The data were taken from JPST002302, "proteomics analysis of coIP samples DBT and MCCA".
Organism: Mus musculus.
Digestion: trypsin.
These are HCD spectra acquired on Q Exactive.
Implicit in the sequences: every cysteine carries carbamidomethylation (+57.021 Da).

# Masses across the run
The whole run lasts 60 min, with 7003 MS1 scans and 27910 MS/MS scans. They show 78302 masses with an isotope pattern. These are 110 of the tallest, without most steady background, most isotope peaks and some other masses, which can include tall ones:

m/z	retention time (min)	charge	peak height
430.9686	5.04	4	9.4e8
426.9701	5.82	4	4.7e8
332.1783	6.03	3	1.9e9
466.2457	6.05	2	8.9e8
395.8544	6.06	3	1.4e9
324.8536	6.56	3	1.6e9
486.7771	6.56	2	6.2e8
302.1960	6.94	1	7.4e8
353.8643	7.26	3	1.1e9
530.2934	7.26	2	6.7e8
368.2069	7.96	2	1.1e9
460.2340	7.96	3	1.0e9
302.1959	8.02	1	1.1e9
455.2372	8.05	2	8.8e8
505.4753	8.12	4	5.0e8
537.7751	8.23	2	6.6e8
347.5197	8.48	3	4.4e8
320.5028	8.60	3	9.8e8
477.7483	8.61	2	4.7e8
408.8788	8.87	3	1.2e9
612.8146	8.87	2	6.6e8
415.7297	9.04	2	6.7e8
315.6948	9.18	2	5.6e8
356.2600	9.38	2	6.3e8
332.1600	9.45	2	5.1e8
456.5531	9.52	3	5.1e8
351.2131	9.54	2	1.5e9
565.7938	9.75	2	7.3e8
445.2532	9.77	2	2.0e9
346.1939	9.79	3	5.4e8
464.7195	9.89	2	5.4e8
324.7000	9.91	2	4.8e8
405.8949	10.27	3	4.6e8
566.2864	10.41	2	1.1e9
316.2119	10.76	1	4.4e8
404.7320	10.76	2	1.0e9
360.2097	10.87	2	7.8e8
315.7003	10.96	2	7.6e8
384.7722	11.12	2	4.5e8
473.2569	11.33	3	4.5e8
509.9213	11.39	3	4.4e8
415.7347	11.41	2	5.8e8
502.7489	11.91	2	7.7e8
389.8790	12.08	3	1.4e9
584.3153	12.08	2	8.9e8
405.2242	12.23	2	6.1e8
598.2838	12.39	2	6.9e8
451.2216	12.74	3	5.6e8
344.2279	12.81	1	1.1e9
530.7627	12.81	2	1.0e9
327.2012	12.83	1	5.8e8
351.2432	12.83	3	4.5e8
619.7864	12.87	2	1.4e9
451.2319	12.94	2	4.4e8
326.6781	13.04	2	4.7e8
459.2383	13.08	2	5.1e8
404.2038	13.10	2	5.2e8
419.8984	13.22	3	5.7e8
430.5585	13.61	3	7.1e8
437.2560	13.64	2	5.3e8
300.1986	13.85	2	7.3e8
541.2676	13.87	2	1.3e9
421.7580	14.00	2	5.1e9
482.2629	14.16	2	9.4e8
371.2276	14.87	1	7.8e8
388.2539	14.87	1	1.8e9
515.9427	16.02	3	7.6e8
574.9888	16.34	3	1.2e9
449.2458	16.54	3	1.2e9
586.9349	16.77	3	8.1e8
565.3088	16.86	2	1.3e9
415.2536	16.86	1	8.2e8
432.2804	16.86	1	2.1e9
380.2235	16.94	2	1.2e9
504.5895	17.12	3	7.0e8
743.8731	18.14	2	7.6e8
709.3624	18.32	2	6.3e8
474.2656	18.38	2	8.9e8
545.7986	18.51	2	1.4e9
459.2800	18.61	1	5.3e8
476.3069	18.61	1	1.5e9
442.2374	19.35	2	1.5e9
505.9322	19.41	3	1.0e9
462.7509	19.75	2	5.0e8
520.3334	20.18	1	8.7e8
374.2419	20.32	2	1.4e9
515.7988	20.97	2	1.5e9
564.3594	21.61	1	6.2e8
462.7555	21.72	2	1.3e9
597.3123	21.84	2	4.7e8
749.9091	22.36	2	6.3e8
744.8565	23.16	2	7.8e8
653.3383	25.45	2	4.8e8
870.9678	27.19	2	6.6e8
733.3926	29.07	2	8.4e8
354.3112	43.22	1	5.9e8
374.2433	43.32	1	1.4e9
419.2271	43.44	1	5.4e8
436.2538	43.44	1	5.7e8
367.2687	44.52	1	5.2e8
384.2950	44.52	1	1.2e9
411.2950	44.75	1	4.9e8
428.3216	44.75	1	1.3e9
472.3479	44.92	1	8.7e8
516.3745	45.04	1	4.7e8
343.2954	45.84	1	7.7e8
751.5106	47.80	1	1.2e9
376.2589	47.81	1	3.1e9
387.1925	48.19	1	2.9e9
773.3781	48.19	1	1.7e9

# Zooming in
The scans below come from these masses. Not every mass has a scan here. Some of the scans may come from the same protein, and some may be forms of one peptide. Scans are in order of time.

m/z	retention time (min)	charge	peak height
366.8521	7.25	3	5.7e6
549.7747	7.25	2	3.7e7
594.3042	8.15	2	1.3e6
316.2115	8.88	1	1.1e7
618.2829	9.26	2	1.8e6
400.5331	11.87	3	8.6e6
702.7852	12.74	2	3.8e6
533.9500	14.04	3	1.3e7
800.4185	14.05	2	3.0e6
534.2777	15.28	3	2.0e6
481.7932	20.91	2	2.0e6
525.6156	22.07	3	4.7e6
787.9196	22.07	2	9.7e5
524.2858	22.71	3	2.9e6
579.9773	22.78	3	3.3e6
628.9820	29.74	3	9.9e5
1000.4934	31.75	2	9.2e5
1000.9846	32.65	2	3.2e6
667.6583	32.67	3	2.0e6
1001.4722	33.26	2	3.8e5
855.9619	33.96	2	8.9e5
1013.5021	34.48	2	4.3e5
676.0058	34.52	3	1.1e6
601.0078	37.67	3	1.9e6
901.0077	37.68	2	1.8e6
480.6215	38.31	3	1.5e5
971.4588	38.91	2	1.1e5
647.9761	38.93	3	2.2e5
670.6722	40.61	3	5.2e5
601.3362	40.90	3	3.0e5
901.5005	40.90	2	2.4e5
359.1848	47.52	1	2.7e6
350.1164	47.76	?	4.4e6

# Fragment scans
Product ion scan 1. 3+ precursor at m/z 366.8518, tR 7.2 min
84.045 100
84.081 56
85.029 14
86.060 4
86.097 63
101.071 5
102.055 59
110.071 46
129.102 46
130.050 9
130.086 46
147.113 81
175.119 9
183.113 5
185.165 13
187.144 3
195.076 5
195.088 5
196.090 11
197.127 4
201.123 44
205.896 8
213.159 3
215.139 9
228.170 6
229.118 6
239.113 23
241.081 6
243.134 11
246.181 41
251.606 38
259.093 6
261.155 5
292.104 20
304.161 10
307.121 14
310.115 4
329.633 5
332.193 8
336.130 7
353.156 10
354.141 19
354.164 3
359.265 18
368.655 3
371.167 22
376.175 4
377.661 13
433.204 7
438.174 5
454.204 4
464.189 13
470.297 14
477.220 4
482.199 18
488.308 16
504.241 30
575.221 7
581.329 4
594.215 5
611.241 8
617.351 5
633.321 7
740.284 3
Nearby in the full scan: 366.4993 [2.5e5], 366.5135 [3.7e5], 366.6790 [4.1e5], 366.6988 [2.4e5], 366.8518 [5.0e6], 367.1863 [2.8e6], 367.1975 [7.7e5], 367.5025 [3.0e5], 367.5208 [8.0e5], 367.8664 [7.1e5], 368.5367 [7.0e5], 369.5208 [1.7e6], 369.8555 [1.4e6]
Top hit: HTDQEELVK
How sure: almost certain, 99%
Not ruled out: n/a
Protein: Collagen, type VI, alpha 3 (Col6a3, J3QQ16)
Assigned peaks:
84.045	E-H2O immonium
147.113	y1
86.097	L/I immonium
102.055	E immonium
84.081	K-NH3 immonium
110.071	H immonium
129.102	y1-H2O
130.086	y1-NH3
246.181	y2
239.113	b2
354.141	b3
482.199	b4
359.265	y3
488.308	y4
470.297	y4-H2O
464.189	b4-H2O
611.241	b5
336.130	b3-H2O
228.170	y2-H2O
594.215	b5-NH3
617.351	y5
101.071	Q immonium
454.204	a4
740.284	b6

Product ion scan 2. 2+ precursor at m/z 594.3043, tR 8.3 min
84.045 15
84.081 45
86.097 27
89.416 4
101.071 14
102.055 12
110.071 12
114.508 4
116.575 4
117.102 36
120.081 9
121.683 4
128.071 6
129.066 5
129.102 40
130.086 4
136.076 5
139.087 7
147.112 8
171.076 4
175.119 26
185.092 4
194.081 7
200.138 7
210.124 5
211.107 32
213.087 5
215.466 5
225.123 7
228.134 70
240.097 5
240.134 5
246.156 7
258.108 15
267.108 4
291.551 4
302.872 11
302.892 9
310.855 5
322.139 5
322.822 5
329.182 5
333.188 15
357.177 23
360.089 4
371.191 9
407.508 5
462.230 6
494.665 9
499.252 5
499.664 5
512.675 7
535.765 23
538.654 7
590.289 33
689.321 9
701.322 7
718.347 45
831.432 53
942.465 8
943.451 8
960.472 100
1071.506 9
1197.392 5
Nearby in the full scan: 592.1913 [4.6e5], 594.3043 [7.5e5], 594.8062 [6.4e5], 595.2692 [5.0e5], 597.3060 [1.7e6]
Top hit: VQELQQQ[+0.9840]SAR
How sure: highly likely, 95%
Not ruled out: n/a
Protein: Myosin-14 (Myh14, Q6URW6)
Assigned peaks:
960.472	y8
228.134	b2
831.432	y7
718.347	y6
590.289	y5
211.107	b2-NH3
86.097	L/I immonium
175.119	y1
357.177	b3
535.765	y9-H2O^2+
84.045	E-H2O immonium
333.188	y3
258.108	QE internal
101.071	Q immonium
102.055	E immonium
371.191	QEL internal
1071.506	y9-NH3
943.451	y8-NH3
200.138	a2
701.322	y6-NH3
246.156	y2
462.230	y4
240.097	QE-H2O internal
329.182	a3
499.252	QELQ internal
210.124	b2-H2O

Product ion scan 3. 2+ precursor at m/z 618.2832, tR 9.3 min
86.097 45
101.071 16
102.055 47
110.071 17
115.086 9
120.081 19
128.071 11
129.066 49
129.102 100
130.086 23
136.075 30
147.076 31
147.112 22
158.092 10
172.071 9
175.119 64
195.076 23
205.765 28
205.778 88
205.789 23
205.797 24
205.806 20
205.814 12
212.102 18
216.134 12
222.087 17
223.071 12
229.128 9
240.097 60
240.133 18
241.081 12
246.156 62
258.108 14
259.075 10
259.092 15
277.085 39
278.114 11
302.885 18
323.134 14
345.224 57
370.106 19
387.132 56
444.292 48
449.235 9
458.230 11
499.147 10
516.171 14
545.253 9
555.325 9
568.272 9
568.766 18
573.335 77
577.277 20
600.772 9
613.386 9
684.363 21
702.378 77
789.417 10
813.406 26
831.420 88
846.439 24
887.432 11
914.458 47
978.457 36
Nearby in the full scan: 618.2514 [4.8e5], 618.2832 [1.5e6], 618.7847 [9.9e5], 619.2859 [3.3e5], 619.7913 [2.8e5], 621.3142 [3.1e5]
Top hit: EQM[+15.9949]EEEVVAR
How sure: almost certain, 99%
Not ruled out: n/a
Protein: Myosin-14 (Myh14, Q6URW6)
Assigned peaks:
831.420	y7
702.378	y6
573.335	y5
175.119	y1
246.156	y2
240.097	b2-H2O
345.224	y3
387.132	b3-H2O
444.292	y4
914.458	y8-CH4SO
102.055	a1
277.085	M[+15.9949]E internal
978.457	y8
813.406	y7-H2O
684.363	y6-H2O
101.071	Q immonium
259.092	EE internal
516.171	b4-H2O
258.108	b2
241.081	b2-NH3
259.075	M[+15.9949]E-H2O internal
158.092	y1-NH3
229.128	y2-NH3
545.253	y9-NH3^2+
555.325	y5-H2O

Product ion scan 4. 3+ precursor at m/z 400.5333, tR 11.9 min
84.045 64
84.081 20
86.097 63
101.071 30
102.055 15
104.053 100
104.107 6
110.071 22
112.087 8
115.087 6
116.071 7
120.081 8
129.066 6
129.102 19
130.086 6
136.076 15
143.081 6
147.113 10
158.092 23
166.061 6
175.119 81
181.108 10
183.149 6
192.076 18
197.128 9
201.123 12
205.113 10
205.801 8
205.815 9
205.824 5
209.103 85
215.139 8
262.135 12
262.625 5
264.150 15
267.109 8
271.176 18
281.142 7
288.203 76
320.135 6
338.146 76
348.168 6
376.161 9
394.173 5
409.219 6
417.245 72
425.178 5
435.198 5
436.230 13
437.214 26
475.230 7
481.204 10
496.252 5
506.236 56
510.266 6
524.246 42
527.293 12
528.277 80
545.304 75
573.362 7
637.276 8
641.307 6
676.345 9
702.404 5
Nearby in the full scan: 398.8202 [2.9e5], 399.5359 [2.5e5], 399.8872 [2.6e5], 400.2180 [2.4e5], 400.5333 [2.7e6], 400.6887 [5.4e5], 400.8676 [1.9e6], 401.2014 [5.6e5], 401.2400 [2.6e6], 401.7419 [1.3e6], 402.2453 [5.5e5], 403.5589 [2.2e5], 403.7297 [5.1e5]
Top hit: AHEVSMQELR
How sure: almost certain, 99%
Not ruled out: n/a
Protein: Myosin-14 (Myh14, Q6URW6)
Assigned peaks:
104.053	M immonium
209.103	b2
175.119	y1
528.277	y4-NH3
288.203	y2
338.146	b3
545.304	y4
417.245	y3
84.045	E-H2O immonium
86.097	L/I immonium
506.236	b5-H2O
524.246	b5
101.071	Q immonium
437.214	b4
158.092	y1-NH3
110.071	H immonium
271.176	y2-NH3
102.055	E immonium
264.150	y4-H2O^2+
527.293	y4-H2O
181.108	a2
676.345	y5
637.276	b6-H2O
267.109	HE internal
112.087	R-NH3 immonium
409.219	a4
320.135	b3-H2O
262.625	b5^2+
496.252	y8^2+

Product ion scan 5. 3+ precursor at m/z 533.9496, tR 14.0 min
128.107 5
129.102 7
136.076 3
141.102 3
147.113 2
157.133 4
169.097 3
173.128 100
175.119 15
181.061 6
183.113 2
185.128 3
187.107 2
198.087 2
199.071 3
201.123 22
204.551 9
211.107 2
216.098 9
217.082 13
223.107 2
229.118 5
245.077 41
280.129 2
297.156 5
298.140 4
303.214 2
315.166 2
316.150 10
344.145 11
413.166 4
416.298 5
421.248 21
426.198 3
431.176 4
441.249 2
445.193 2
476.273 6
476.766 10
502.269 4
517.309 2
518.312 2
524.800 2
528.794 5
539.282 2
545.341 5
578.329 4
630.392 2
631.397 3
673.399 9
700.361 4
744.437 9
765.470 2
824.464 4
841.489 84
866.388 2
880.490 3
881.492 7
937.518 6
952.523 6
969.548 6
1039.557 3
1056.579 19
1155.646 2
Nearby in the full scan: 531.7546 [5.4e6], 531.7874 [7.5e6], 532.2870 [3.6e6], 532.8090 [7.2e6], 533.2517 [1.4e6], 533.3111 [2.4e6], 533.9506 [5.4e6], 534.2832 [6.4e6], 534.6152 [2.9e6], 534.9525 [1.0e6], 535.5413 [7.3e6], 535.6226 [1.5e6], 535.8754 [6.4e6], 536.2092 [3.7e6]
Top hit: SLDEVSQPAQELKR
How sure: almost certain, 99%
Not ruled out: n/a
Protein: Collagen, type VI, alpha 3 (Col6a3, J3QQ16)
Assigned peaks:
173.128	a2
841.489	y7
245.077	DE internal
201.123	b2
421.248	y7^2+
1056.579	y9
175.119	y1
217.082	DE-CO internal
344.145	DEV internal
476.766	y8-NH3^2+
316.150	b3
673.399	y5
216.098	SQ internal
744.437	y6
476.273	y8-H2O^2+
952.523	y8-NH3
969.548	y8
528.794	y9^2+
416.298	y3
297.156	QPA internal
545.341	y4
229.118	LD internal
824.464	y7-NH3
298.140	b3-H2O
700.361	y12^2+
431.176	DEVS internal
578.329	y10^2+
169.097	PA internal
141.102	PA-CO internal
1039.557	y9-NH3
426.198	PAQE internal
303.214	y2
187.107	VS internal
445.193	b4
183.113	b2-H2O
198.087	SQ-H2O internal
539.282	PAQEL internal
315.166	VSQ internal
1155.646	y10

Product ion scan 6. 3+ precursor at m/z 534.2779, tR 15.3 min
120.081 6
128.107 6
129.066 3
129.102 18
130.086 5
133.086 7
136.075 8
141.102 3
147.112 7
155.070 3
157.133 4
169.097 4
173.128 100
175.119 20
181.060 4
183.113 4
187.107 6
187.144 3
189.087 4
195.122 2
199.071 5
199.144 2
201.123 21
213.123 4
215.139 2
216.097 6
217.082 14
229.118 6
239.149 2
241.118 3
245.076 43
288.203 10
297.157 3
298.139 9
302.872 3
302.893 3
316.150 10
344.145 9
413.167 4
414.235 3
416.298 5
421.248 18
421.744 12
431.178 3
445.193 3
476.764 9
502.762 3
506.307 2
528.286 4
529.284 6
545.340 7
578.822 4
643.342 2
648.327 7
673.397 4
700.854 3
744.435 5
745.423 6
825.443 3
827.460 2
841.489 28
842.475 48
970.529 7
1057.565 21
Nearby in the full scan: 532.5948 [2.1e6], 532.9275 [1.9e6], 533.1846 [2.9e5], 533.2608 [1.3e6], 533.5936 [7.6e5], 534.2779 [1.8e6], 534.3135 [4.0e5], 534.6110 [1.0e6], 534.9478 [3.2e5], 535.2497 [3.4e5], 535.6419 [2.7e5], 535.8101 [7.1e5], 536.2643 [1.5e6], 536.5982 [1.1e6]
Relative to scan 5, this peptide measures about 0.98 Da heavier. The peaks in common include scan 5's b4, y1, y3, y4, y5, y6, y7 and y7^2+. Moved by the same mass, divided by the ion's charge: scan 5's y8 to 970.529, y9 to 1057.565, y9^2+ to 529.284, y10^2+ to 578.822, y12^2+ to 700.854.
Top hit: SLDEVSQ[+0.9840]PAQELKR
How sure: more likely than not, 75%
Not ruled out: SLDEVSQPAQ[+0.9840]ELKR (less likely, 10%)
The fragments leave the site open.
Protein: Collagen, type VI, alpha 3 (Col6a3, J3QQ16)
Assigned peaks, assuming the first:
173.128	a2
245.076	DE internal
841.489	y7
201.123	b2
1057.565	y9
175.119	y1
421.248	y7^2+
217.082	SQ[+0.9840] internal
316.150	b3
344.145	DEV internal
298.139	b3-H2O
476.764	y8-H2O^2+
545.340	y4
970.529	y8
229.118	LD internal
187.107	VS internal
529.284	y9^2+
199.071	SQ[+0.9840]-H2O internal
416.298	y3
744.435	y6
189.087	SQ[+0.9840]-CO internal
673.397	y5
183.113	b2-H2O
169.097	PA internal
578.822	y10^2+
141.102	PA-CO internal
700.854	y12^2+
445.193	b4
297.157	PAQ internal
431.178	DEVS internal
643.342	y11^2+

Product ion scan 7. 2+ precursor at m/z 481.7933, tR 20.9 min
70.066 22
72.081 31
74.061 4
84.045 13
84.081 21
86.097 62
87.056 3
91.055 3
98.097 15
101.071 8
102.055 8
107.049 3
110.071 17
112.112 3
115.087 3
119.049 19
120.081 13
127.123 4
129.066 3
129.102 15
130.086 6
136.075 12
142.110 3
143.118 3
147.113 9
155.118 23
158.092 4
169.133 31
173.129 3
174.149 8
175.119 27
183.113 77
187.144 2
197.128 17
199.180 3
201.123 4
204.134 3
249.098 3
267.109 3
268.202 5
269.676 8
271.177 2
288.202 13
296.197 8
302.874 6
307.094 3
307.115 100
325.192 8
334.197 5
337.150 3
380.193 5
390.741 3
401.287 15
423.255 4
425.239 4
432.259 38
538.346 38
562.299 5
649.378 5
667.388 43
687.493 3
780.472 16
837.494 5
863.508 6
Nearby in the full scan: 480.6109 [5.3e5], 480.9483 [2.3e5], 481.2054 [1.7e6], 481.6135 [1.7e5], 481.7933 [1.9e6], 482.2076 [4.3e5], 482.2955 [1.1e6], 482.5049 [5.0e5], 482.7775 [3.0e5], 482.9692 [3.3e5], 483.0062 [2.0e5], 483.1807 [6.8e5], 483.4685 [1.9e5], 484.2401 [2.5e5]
Top hit: [+26.0157]-VGIEHLLR
How sure: about even, 55%
Not ruled out: n/a
Protein: Collagen, type VI, alpha 3 (Col6a3, J3QQ16), if the peptide is right
Assigned peaks:
183.113	b2
86.097	L/I immonium
667.388	y5
538.346	y4
72.081	V immonium
175.119	y1
155.118	a2
110.071	H immonium
780.472	y6
401.287	y3
98.097	a1
84.045	E-H2O immonium
288.202	y2
325.192	y5-H2O^2+
296.197	b3
269.676	y4^2+
102.055	E immonium
562.299	b5
649.378	y5-H2O
334.197	y5^2+
380.193	IEH internal
268.202	a3
837.494	y7
158.092	y1-NH3
425.239	b4
390.741	y6^2+
249.098	EH-H2O internal
267.109	EH internal
271.177	y2-NH3

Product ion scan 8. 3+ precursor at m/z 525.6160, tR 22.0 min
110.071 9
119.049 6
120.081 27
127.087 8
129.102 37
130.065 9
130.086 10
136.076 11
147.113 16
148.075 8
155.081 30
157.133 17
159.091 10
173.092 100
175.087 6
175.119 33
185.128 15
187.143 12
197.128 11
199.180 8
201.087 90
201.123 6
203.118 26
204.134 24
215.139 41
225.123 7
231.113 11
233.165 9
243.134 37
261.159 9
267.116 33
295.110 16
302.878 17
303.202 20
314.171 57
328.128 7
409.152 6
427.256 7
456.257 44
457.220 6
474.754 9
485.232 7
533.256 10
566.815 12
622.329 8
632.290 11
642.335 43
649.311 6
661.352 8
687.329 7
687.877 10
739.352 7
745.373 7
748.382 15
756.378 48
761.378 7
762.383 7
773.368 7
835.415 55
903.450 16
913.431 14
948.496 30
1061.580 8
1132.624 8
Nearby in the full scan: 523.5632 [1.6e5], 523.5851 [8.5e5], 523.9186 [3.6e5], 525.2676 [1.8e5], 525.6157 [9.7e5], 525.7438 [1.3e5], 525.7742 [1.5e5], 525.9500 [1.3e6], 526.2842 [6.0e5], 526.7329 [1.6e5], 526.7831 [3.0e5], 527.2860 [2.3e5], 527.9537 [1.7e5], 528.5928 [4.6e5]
Top hit: AELEALLSSKDDVGK
How sure: almost certain, 99%
Not ruled out: n/a
Protein: Myosin-14 (Myh14, Q6URW6)
Assigned peaks:
173.092	a2
201.087	b2
314.171	b3
835.415	y8
215.139	EL-CO internal
129.102	y1-H2O
243.134	EL internal
948.496	y9
204.134	y2
303.202	y3
157.133	AL-CO internal
147.113	y1
748.382	y7
185.128	AL internal
566.815	y11^2+
130.086	y1-NH3
533.256	y5
687.877	y13^2+
474.754	y9^2+
622.329	y12-H2O^2+
661.352	y6
1061.580	y10
1132.624	y11
225.123	EL-H2O internal
427.256	LEAL internal
201.123	LS internal

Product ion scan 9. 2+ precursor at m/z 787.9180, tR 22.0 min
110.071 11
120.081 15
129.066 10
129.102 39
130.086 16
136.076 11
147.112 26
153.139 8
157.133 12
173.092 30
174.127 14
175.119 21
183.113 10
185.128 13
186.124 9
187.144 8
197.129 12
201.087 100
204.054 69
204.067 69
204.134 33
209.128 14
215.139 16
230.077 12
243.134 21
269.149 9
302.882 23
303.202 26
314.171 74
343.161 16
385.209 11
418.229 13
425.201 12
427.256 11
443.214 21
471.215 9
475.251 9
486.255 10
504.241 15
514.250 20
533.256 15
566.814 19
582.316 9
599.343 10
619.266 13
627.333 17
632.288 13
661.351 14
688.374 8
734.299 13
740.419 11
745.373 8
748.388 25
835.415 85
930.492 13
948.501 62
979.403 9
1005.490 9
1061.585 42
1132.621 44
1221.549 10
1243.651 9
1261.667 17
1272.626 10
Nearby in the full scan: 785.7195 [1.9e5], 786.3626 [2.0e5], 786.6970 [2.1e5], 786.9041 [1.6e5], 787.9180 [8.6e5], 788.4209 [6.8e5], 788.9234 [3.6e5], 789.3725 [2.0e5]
Same neutral mass as scan 8, at another charge and at about the same time. Recurring here: scan 8's y5, y6, y7, y8, y9, y10, y11 and y11^2+.
Top hit: AELEALLSSKDDVGK
How sure: almost certain, 99%
Not ruled out: n/a
Protein: Myosin-14 (Myh14, Q6URW6)
Assigned peaks:
201.087	b2
835.415	y8
314.171	b3
948.501	y9
1132.621	y11
1061.585	y10
129.102	y1-H2O
204.134	y2
173.092	a2
303.202	y3
147.112	y1
748.388	y7
243.134	EL internal
443.214	b4
514.250	b5
566.814	y11^2+
627.333	b6
1261.667	y12
215.139	EL-CO internal
130.086	y1-NH3
533.256	y5
661.351	y6
185.128	AL internal
930.492	y9-H2O
418.229	y4
157.133	AL-CO internal
425.201	b4-H2O
740.419	b7
427.256	LEAL internal
486.255	a5
599.343	a6
1272.626	b12
186.124	y2-H2O
1243.651	y12-H2O

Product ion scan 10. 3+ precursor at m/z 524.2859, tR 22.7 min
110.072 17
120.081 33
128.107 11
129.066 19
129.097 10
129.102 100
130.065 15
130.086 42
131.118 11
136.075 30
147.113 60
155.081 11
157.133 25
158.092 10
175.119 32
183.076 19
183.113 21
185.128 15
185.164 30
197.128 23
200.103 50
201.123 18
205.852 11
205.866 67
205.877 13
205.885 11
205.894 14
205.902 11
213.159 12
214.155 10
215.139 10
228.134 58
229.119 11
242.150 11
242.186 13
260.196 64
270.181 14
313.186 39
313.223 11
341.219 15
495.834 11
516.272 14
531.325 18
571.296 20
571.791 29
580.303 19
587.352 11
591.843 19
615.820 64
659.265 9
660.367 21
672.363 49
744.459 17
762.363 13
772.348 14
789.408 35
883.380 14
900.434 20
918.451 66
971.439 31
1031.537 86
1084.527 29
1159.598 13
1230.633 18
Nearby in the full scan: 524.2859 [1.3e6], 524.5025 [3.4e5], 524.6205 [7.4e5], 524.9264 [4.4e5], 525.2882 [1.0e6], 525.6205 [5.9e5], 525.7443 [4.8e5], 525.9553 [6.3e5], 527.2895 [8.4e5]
Top hit: AGVLAQLEEERDLK
How sure: almost certain, 99%
Not ruled out: n/a
Protein: Myosin-14 (Myh14, Q6URW6)
Assigned peaks:
129.102	y1-H2O
1031.537	y8
918.451	y7
260.196	y2
615.820	y10^2+
147.113	y1
228.134	b3
200.103	AQ internal
672.363	y11^2+
130.086	y1-NH3
313.186	LAQ internal
789.408	y6
185.164	VL-CO internal
571.791	y9-NH3^2+
157.133	LA-CO internal
660.367	y5
900.434	y7-H2O
571.296	y9-H2O^2+
580.303	y9^2+
129.066	b2
531.325	y4
1230.633	y10
201.123	DL-CO internal
341.219	b4
185.128	LA internal
270.181	GVL internal
516.272	y8^2+
1159.598	y9
242.186	y2-H2O
213.159	VL internal
229.119	DL internal
242.150	QL internal
313.223	a4
214.155	QL-CO internal

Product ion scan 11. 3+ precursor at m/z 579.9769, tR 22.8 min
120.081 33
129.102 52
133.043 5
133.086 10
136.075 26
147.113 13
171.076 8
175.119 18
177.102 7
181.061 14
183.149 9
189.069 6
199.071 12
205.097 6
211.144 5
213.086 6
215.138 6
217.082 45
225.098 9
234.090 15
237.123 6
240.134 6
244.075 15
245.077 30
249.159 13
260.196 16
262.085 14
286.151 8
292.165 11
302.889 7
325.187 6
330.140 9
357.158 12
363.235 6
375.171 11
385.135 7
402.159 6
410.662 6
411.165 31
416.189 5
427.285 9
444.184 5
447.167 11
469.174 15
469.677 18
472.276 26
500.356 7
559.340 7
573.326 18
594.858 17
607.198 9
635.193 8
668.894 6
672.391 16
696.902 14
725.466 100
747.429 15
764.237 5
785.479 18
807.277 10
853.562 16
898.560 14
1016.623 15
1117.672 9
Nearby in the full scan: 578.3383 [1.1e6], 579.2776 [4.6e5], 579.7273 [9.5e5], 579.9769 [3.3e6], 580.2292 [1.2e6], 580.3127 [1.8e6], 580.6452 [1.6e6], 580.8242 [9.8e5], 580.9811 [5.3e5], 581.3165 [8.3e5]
Top hit: DETGFATYKPQVIIR
How sure: almost certain, 99%
Not ruled out: n/a
Protein: Laminin subunit alpha-2 (Lama2, Q60675)
Assigned peaks:
725.466	y6
217.082	a2
120.081	F immonium
245.077	b2
136.075	Y immonium
175.119	y1
594.858	y10^2+
853.562	y7
1016.623	y8
747.429	y13^2+
696.902	y12^2+
292.165	YK internal
1117.672	y9
427.285	y7^2+
385.135	b4-H2O
177.102	GF-CO internal
559.340	y9^2+
500.356	y4
205.097	GF internal
363.235	y6^2+
325.187	PQV internal

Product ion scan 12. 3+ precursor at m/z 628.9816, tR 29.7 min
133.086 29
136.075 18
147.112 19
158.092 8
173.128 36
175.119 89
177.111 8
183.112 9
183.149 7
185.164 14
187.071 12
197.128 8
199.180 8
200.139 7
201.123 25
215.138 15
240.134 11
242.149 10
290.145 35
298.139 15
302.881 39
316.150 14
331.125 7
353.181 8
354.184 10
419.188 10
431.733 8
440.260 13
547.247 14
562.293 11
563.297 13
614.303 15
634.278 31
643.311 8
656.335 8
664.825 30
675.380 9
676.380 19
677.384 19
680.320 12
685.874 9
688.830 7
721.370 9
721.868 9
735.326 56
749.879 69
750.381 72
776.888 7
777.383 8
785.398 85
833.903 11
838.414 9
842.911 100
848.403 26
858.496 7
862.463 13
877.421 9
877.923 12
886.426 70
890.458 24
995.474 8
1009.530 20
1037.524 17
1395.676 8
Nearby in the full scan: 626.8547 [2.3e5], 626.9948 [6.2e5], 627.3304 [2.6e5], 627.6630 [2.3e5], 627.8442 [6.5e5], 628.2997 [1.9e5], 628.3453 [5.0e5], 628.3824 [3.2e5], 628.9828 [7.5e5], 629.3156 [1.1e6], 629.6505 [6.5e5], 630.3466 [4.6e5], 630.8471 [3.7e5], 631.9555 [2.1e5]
Top hit: not identified

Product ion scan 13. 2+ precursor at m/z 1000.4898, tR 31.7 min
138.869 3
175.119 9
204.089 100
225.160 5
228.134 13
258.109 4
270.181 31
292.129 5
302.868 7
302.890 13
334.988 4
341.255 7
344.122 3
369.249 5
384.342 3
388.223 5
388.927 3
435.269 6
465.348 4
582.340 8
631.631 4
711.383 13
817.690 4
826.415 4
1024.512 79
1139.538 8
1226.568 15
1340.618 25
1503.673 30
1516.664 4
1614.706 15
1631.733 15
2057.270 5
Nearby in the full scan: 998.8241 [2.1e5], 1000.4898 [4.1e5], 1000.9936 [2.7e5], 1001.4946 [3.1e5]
Top hit: VGLVQYNSDPTDEFFLR
How sure: almost certain, 99%
Not ruled out: n/a
Protein: Collagen, type VI, alpha 3 (Col6a3, J3QQ16)
Assigned peaks:
1024.512	y8
270.181	b3
1503.673	y12
1340.618	y11
1631.733	y13
1614.706	y13-NH3
1226.568	y10
228.134	VQ internal
711.383	y5
175.119	y1
1139.538	y9
582.340	y4
341.255	a4
435.269	y3
369.249	b4
292.129	QY internal
826.415	y6

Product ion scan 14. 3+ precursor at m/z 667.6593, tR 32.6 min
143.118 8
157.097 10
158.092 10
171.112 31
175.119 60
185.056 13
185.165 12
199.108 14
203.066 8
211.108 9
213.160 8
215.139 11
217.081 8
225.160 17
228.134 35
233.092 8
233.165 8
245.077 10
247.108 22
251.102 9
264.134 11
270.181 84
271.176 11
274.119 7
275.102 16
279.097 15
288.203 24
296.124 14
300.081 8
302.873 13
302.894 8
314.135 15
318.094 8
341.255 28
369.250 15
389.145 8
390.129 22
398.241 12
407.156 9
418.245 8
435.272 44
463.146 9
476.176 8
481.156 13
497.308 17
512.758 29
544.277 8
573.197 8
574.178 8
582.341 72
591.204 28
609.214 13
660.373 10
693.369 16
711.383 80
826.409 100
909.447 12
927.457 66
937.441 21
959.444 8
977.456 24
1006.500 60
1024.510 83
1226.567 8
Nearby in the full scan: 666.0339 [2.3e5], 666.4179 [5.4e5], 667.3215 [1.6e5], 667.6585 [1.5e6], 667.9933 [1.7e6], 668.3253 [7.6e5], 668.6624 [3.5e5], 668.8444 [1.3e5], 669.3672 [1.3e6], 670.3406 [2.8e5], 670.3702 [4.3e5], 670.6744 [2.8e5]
Against scan 13, this peptide measures about 0.99 Da heavier. The peaks in common include that scan's b4, y1, y3, y4, y5, y6, y8 and y10.
Top hit: VGLVQYN[+0.9840]SDPTDEFFLR
How sure: almost certain, 98%
Not ruled out: n/a
Protein: Collagen, type VI, alpha 3 (Col6a3, J3QQ16)
Assigned peaks:
826.409	y6
270.181	b3
1024.510	y8
711.383	y5
582.341	y4
927.457	y7
1006.500	y8-H2O
175.119	y1
435.272	y3
228.134	VQ internal
171.112	GL internal
512.758	y8^2+
341.255	a4
288.203	y2
977.456	b9
497.308	b5
693.369	y5-H2O
314.135	DPT internal
369.250	b4
279.097	YN[+0.9840] internal
296.124	DPT-H2O internal
199.108	PT internal
481.156	YN[+0.9840]SD internal
185.056	N[+0.9840]S-H2O internal
185.165	LV-CO internal
909.447	y7-H2O
398.241	GLVQ internal
271.176	y2-NH3
157.097	b2
245.077	DE internal
158.092	y1-NH3
660.373	b6
407.156	QYN[+0.9840] internal
251.102	YN[+0.9840]-CO internal
143.118	GL-CO internal
217.081	TD internal
318.094	N[+0.9840]SD internal
213.160	LV internal
418.245	y3-NH3
1226.567	y10
300.081	N[+0.9840]SD-H2O internal
959.444	b9-H2O
203.066	N[+0.9840]S internal

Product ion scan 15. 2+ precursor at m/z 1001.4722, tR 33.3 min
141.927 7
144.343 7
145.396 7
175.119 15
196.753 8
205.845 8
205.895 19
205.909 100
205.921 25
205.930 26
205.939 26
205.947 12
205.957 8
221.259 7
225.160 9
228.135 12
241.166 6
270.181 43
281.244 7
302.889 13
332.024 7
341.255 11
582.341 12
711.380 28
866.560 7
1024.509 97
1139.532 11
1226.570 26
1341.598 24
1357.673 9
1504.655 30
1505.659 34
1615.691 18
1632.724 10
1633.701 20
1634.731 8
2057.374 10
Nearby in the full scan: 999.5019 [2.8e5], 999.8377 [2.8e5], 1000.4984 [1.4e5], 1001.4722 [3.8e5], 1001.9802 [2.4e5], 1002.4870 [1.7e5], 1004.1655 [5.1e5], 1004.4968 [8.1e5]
Compared with scan 14, the neutral mass is about 0.97 Da heavier. The peaks in common include scan 14's b3, y1, y4, y5, y8 and y10.
Top hit: VGLVQ[+0.9840]YN[+0.9840]SDPTDEFFLR
How sure: more likely than not, 80%
Not ruled out: VGLVQYN[+0.9840]SDPTDEFFLR with an M+1 precursor (less likely, 15%)
The 1 Da shift has two readings: isotope or deamidation.
Protein: Collagen, type VI, alpha 3 (Col6a3, J3QQ16)
Assigned peaks, assuming the first:
1024.509	y8
270.181	b3
1505.659	y12 iso1
1504.655	y12
711.380	y5
1226.570	y10
1341.598	y11
1633.701	y13
1615.691	y13-H2O
175.119	y1
582.341	y4
1139.532	y9

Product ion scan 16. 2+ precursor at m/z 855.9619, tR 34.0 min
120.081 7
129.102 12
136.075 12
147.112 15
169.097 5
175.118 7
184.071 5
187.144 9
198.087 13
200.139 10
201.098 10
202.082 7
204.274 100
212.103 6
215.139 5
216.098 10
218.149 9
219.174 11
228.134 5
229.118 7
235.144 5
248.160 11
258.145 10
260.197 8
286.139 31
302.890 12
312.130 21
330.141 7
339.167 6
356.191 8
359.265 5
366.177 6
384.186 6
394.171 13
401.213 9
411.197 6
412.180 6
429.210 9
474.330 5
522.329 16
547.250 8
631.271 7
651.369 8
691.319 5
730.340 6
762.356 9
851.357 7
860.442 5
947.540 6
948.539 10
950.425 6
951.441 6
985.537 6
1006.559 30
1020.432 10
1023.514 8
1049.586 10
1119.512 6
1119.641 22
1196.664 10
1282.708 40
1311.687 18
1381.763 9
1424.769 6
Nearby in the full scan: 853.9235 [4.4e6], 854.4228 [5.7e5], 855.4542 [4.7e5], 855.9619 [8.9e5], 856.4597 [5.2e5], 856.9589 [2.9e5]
Top hit: GGSQVYIGNALEYVLK
How sure: highly likely, 90%
Not ruled out: n/a
Protein: Collagen, type VI, alpha 3 (Col6a3, J3QQ16)
Assigned peaks:
1282.708	y11
1006.559	y9
1119.641	y10
312.130	b4-H2O
522.329	y4
147.112	y1
129.102	y1-H2O
136.075	Y immonium
429.210	b5
401.213	a5
1381.763	y12
356.191	IGNA internal
651.369	y5
260.197	y2
330.141	b4
202.082	b3
412.180	b5-NH3
411.197	b5-H2O
184.071	b3-H2O
359.265	y3

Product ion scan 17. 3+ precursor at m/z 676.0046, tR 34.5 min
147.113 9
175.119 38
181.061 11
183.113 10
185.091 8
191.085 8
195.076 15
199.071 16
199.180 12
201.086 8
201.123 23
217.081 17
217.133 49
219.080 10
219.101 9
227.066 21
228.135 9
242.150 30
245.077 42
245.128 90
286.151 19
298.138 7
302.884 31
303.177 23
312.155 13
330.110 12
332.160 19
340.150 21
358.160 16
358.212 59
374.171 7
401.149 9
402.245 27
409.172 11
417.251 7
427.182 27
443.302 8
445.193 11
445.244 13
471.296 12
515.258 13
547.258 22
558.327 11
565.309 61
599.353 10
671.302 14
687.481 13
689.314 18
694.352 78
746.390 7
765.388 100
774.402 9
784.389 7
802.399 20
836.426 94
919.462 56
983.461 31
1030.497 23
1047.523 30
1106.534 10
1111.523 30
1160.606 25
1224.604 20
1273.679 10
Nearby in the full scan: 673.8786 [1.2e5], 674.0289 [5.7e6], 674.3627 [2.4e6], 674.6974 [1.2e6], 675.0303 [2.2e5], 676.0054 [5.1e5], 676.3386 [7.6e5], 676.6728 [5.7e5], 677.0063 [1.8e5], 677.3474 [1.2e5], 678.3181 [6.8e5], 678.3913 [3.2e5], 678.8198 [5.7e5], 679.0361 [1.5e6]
Top hit: EDLSPFIIQM[+15.9949]AAEYVQR
How sure: almost certain, 99%
Not ruled out: n/a
Protein: Nidogen-1 (Nid1, P10493)
Assigned peaks:
765.388	y6
836.426	y7
245.128	PF internal
694.352	y5
565.309	y4
358.212	PFI internal
919.462	y8-CH4SO
217.133	PF-CO internal
245.077	b2
175.119	y1
983.461	y8
1047.523	y9-CH4SO
242.150	IQ internal
1111.523	y9
402.245	y3
427.182	b4-H2O
1160.606	y10-CH4SO
303.177	y2
201.123	LS internal
547.258	y9-H2O^2+
340.150	b3-H2O
227.066	b2-H2O
802.399	b7
1224.604	y10
286.151	y2-NH3
332.160	SPF internal
689.314	b6
217.081	a2
358.160	b3
671.302	b6-H2O
445.244	LSPF internal
471.296	PFII internal
445.193	b4
219.080	M[+15.9949]A internal
183.113	LS-H2O internal
599.353	PFIIQ internal
228.135	VQ internal
774.402	a7
191.085	M[+15.9949]A-CO internal
201.086	AE internal
185.091	SP internal
746.390	PFIIQM[+15.9949] internal
784.389	b7-H2O

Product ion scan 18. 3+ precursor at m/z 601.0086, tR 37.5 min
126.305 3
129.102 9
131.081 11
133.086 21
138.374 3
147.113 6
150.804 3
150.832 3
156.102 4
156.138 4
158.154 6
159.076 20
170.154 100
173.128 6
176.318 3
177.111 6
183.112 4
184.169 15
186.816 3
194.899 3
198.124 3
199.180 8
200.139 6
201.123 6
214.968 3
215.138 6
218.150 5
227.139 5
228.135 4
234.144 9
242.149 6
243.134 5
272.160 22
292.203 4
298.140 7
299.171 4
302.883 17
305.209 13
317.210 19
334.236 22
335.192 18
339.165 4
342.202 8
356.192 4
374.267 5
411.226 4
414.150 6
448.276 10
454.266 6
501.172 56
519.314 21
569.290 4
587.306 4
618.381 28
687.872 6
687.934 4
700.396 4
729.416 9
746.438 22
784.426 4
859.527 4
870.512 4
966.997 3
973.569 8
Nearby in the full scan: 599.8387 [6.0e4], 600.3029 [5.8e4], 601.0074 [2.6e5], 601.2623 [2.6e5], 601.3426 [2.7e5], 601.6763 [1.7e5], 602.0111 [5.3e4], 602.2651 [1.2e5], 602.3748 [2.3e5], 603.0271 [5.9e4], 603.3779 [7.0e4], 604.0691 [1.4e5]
Top hit: SALLDSIQNLQVALTSK
How sure: almost certain, 99%
Not ruled out: n/a
Protein: Collagen, type VI, alpha 3 (Col6a3, J3QQ16)
Assigned peaks:
618.381	y6
746.438	y7
272.160	b3
519.314	y5
159.076	b2
335.192	y3
131.081	a2
448.276	y4
729.416	y7-NH3
129.102	y1-H2O
234.144	y2
973.569	y9
342.202	LLD internal
147.113	y1
587.306	b6
569.290	b6-H2O
859.527	y8
356.192	IQN internal
299.171	QVA internal

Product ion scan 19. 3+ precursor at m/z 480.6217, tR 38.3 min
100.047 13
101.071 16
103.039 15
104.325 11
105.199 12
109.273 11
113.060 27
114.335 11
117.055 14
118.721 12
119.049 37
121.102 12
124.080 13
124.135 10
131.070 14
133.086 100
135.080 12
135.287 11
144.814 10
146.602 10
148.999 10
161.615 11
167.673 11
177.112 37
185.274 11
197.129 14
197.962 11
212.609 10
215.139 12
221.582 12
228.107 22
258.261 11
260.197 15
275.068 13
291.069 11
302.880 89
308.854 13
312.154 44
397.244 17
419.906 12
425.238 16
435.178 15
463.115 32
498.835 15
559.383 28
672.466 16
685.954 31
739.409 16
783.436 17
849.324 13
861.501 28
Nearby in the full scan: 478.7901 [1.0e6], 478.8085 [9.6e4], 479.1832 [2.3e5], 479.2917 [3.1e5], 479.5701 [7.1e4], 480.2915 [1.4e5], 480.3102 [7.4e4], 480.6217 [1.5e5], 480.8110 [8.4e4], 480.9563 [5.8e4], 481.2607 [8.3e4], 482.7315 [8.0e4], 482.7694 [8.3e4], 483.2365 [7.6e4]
Top hit: [+26.0157]-IGDLQSQIVSLLK
How sure: about even, 40%
Not ruled out: n/a
Protein: Collagen, type VI, alpha 3 (Col6a3, J3QQ16), if the peptide is right
Assigned peaks:
312.154	b3
559.383	y5
397.244	a4
425.238	b4
672.466	y6
101.071	Q immonium
260.197	y2
197.129	b2

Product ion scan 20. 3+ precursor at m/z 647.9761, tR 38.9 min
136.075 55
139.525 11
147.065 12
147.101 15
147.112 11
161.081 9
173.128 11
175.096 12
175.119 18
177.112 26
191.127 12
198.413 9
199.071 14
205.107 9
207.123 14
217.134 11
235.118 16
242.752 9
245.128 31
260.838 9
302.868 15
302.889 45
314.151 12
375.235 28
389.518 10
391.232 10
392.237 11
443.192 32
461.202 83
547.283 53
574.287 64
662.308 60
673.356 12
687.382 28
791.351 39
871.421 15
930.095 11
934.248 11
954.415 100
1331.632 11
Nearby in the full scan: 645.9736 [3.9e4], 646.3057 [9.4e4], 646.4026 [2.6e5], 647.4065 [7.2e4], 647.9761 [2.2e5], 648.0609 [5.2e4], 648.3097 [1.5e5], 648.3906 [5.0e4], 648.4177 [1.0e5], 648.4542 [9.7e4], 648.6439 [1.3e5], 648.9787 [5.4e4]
Top hit: [+26.0157]-FASEIVDTVYEDGDSIR
How sure: highly likely, 90%
Not ruled out: n/a
Protein: Collagen, type VI, alpha 3 (Col6a3, J3QQ16)
Assigned peaks:
954.415	y8
461.202	b4
574.287	b5
662.308	y6
136.075	Y immonium
547.283	y5
791.351	y7
443.192	b4-H2O
245.128	b2
375.235	y3
175.119	y1
871.421	b8-H2O
673.356	b6
314.151	b3-H2O
217.134	a2

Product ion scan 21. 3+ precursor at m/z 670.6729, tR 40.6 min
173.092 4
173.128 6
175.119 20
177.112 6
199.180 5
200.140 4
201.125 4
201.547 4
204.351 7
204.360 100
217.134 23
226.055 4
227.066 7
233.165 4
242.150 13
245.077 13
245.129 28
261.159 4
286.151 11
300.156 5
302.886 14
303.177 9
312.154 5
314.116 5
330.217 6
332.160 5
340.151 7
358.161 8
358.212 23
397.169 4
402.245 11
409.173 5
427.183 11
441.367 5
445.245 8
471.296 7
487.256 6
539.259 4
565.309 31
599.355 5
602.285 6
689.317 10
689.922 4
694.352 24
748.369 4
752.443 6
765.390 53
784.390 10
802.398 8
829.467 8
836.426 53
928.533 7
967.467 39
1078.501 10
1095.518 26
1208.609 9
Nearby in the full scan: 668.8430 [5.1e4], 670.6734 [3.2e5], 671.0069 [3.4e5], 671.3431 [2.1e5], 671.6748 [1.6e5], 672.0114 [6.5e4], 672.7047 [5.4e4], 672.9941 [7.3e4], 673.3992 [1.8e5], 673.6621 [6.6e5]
Relative to scan 17, this peptide measures about 16.00 Da lighter. Shared peaks include that scan's b7, y1, y2, y3, y4, y5, y6 and y7. Moved by the same mass: scan 17's y8 to 967.467, y9 to 1095.518, y10 to 1208.609.
Top hit: EDLSPFIIQMAAEYVQR
How sure: almost certain, 99%
Not ruled out: n/a
Protein: Nidogen-1 (Nid1, P10493)
Assigned peaks:
836.426	y7
765.390	y6
967.467	y8
565.309	y4
245.129	PF internal
1095.518	y9
694.352	y5
217.134	PF-CO internal
358.212	PFI internal
175.119	y1
242.150	IQ internal
245.077	b2
286.151	y2-NH3
427.183	b4-H2O
402.245	y3
784.390	b7-H2O
689.317	b6
1078.501	y9-NH3
1208.609	y10
303.177	y2
802.398	b7
358.161	b3
445.245	LSPF internal
227.066	b2-H2O
471.296	PFII internal
340.151	b3-H2O
173.128	LS-CO internal
332.160	SPF internal
599.355	PFIIQ internal
748.369	y6-NH3
539.259	y9-H2O^2+
201.125	LS internal
233.165	FI-CO internal
261.159	FI internal

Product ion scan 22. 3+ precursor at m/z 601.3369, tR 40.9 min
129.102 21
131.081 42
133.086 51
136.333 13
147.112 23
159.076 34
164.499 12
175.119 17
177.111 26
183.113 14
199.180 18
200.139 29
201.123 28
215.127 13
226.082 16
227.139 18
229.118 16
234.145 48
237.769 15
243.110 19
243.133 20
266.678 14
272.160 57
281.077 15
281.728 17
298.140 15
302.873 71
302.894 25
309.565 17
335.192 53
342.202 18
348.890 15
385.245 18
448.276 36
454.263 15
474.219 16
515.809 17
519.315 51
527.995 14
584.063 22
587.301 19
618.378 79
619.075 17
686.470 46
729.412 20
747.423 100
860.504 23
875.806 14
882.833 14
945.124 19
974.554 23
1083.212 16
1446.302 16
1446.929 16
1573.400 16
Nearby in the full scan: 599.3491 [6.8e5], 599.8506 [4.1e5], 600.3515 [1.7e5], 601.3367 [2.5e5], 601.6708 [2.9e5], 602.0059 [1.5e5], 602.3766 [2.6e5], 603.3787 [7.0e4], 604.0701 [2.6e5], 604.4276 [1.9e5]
Compared with scan 18, the neutral mass is about 0.98 Da heavier. The peaks in common include that scan's b3, b6, y1, y2, y3, y4, y5 and y6. Shifted by that mass: scan 18's y7 to 747.423, y8 to 860.504, y9 to 974.554.
Top hit: SALLDSIQNLQ[+0.9840]VALTSK
How sure: almost certain, 99%
Not ruled out: n/a
Protein: Collagen, type VI, alpha 3 (Col6a3, J3QQ16)
Assigned peaks:
747.423	y7
618.378	y6
272.160	b3
335.192	y3
519.315	y5
234.145	y2
131.081	a2
448.276	y4
159.076	b2
201.123	SI internal
860.504	y8
147.112	y1
974.554	y9
129.102	y1-H2O
729.412	y7-H2O
243.133	LQ[+0.9840] internal
243.110	QN internal
587.301	b6
385.245	b4
342.202	LLD internal
229.118	LD internal
183.113	SI-H2O internal

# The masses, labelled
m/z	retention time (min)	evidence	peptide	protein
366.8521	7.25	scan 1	HTDQEELVK	Col6a3
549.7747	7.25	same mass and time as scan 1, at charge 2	HTDQEELVK	Col6a3
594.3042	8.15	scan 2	VQELQQQ[+0.9840]SAR	Myh14
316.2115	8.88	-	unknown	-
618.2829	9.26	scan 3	EQM[+15.9949]EEEVVAR	Myh14
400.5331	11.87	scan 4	AHEVSMQELR	Myh14
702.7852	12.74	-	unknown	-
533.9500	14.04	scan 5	SLDEVSQPAQELKR	Col6a3
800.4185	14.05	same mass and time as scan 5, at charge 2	SLDEVSQPAQELKR	Col6a3
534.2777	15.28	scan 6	SLDEVSQ[+0.9840]PAQELKR (site uncertain)	Col6a3
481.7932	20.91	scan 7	[+26.0157]-VGIEHLLR (uncertain)	Col6a3, if the peptide is right
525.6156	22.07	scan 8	AELEALLSSKDDVGK	Myh14
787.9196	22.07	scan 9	AELEALLSSKDDVGK	Myh14
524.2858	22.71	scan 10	AGVLAQLEEERDLK	Myh14
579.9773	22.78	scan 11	DETGFATYKPQVIIR	Lama2
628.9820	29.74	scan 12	unknown	-
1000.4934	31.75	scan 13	VGLVQYNSDPTDEFFLR	Col6a3
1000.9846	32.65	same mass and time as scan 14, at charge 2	VGLVQYN[+0.9840]SDPTDEFFLR	Col6a3
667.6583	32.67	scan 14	VGLVQYN[+0.9840]SDPTDEFFLR	Col6a3
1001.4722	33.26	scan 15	VGLVQ[+0.9840]YN[+0.9840]SDPTDEFFLR (uncertain)	Col6a3
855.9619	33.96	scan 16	GGSQVYIGNALEYVLK	Col6a3
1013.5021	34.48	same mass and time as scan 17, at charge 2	EDLSPFIIQM[+15.9949]AAEYVQR	Nid1
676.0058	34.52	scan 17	EDLSPFIIQM[+15.9949]AAEYVQR	Nid1
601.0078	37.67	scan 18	SALLDSIQNLQVALTSK	Col6a3
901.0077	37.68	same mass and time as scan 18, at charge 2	SALLDSIQNLQVALTSK	Col6a3
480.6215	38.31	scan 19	[+26.0157]-IGDLQSQIVSLLK (only a guess)	Col6a3, if the peptide is right
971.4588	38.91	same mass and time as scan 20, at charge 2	[+26.0157]-FASEIVDTVYEDGDSIR	Col6a3
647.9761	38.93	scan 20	[+26.0157]-FASEIVDTVYEDGDSIR	Col6a3
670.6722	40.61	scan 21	EDLSPFIIQMAAEYVQR	Nid1
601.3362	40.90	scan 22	SALLDSIQNLQ[+0.9840]VALTSK	Col6a3
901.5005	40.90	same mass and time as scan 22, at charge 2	SALLDSIQNLQ[+0.9840]VALTSK	Col6a3
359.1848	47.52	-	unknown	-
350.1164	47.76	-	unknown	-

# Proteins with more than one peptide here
- Scans 1, 5, 6, 13, 14, 15, 16, 18, 20 and 22: 6 peptides of Collagen, type VI, alpha 3 (Col6a3, J3QQ16). These scans cover residues 153-166, 696-711, 762-770, 1051-1084 and 1857-1873 of its 2677 residues. Scans 7 and 19 may belong here too.
- Scans 2, 3, 4, 8, 9 and 10: 5 peptides of Myosin-14 (Myh14, Q6URW6). These scans cover residues 793-806, 885-894, 1210-1219, 1371-1380 and 1532-1546 of its 2000 residues.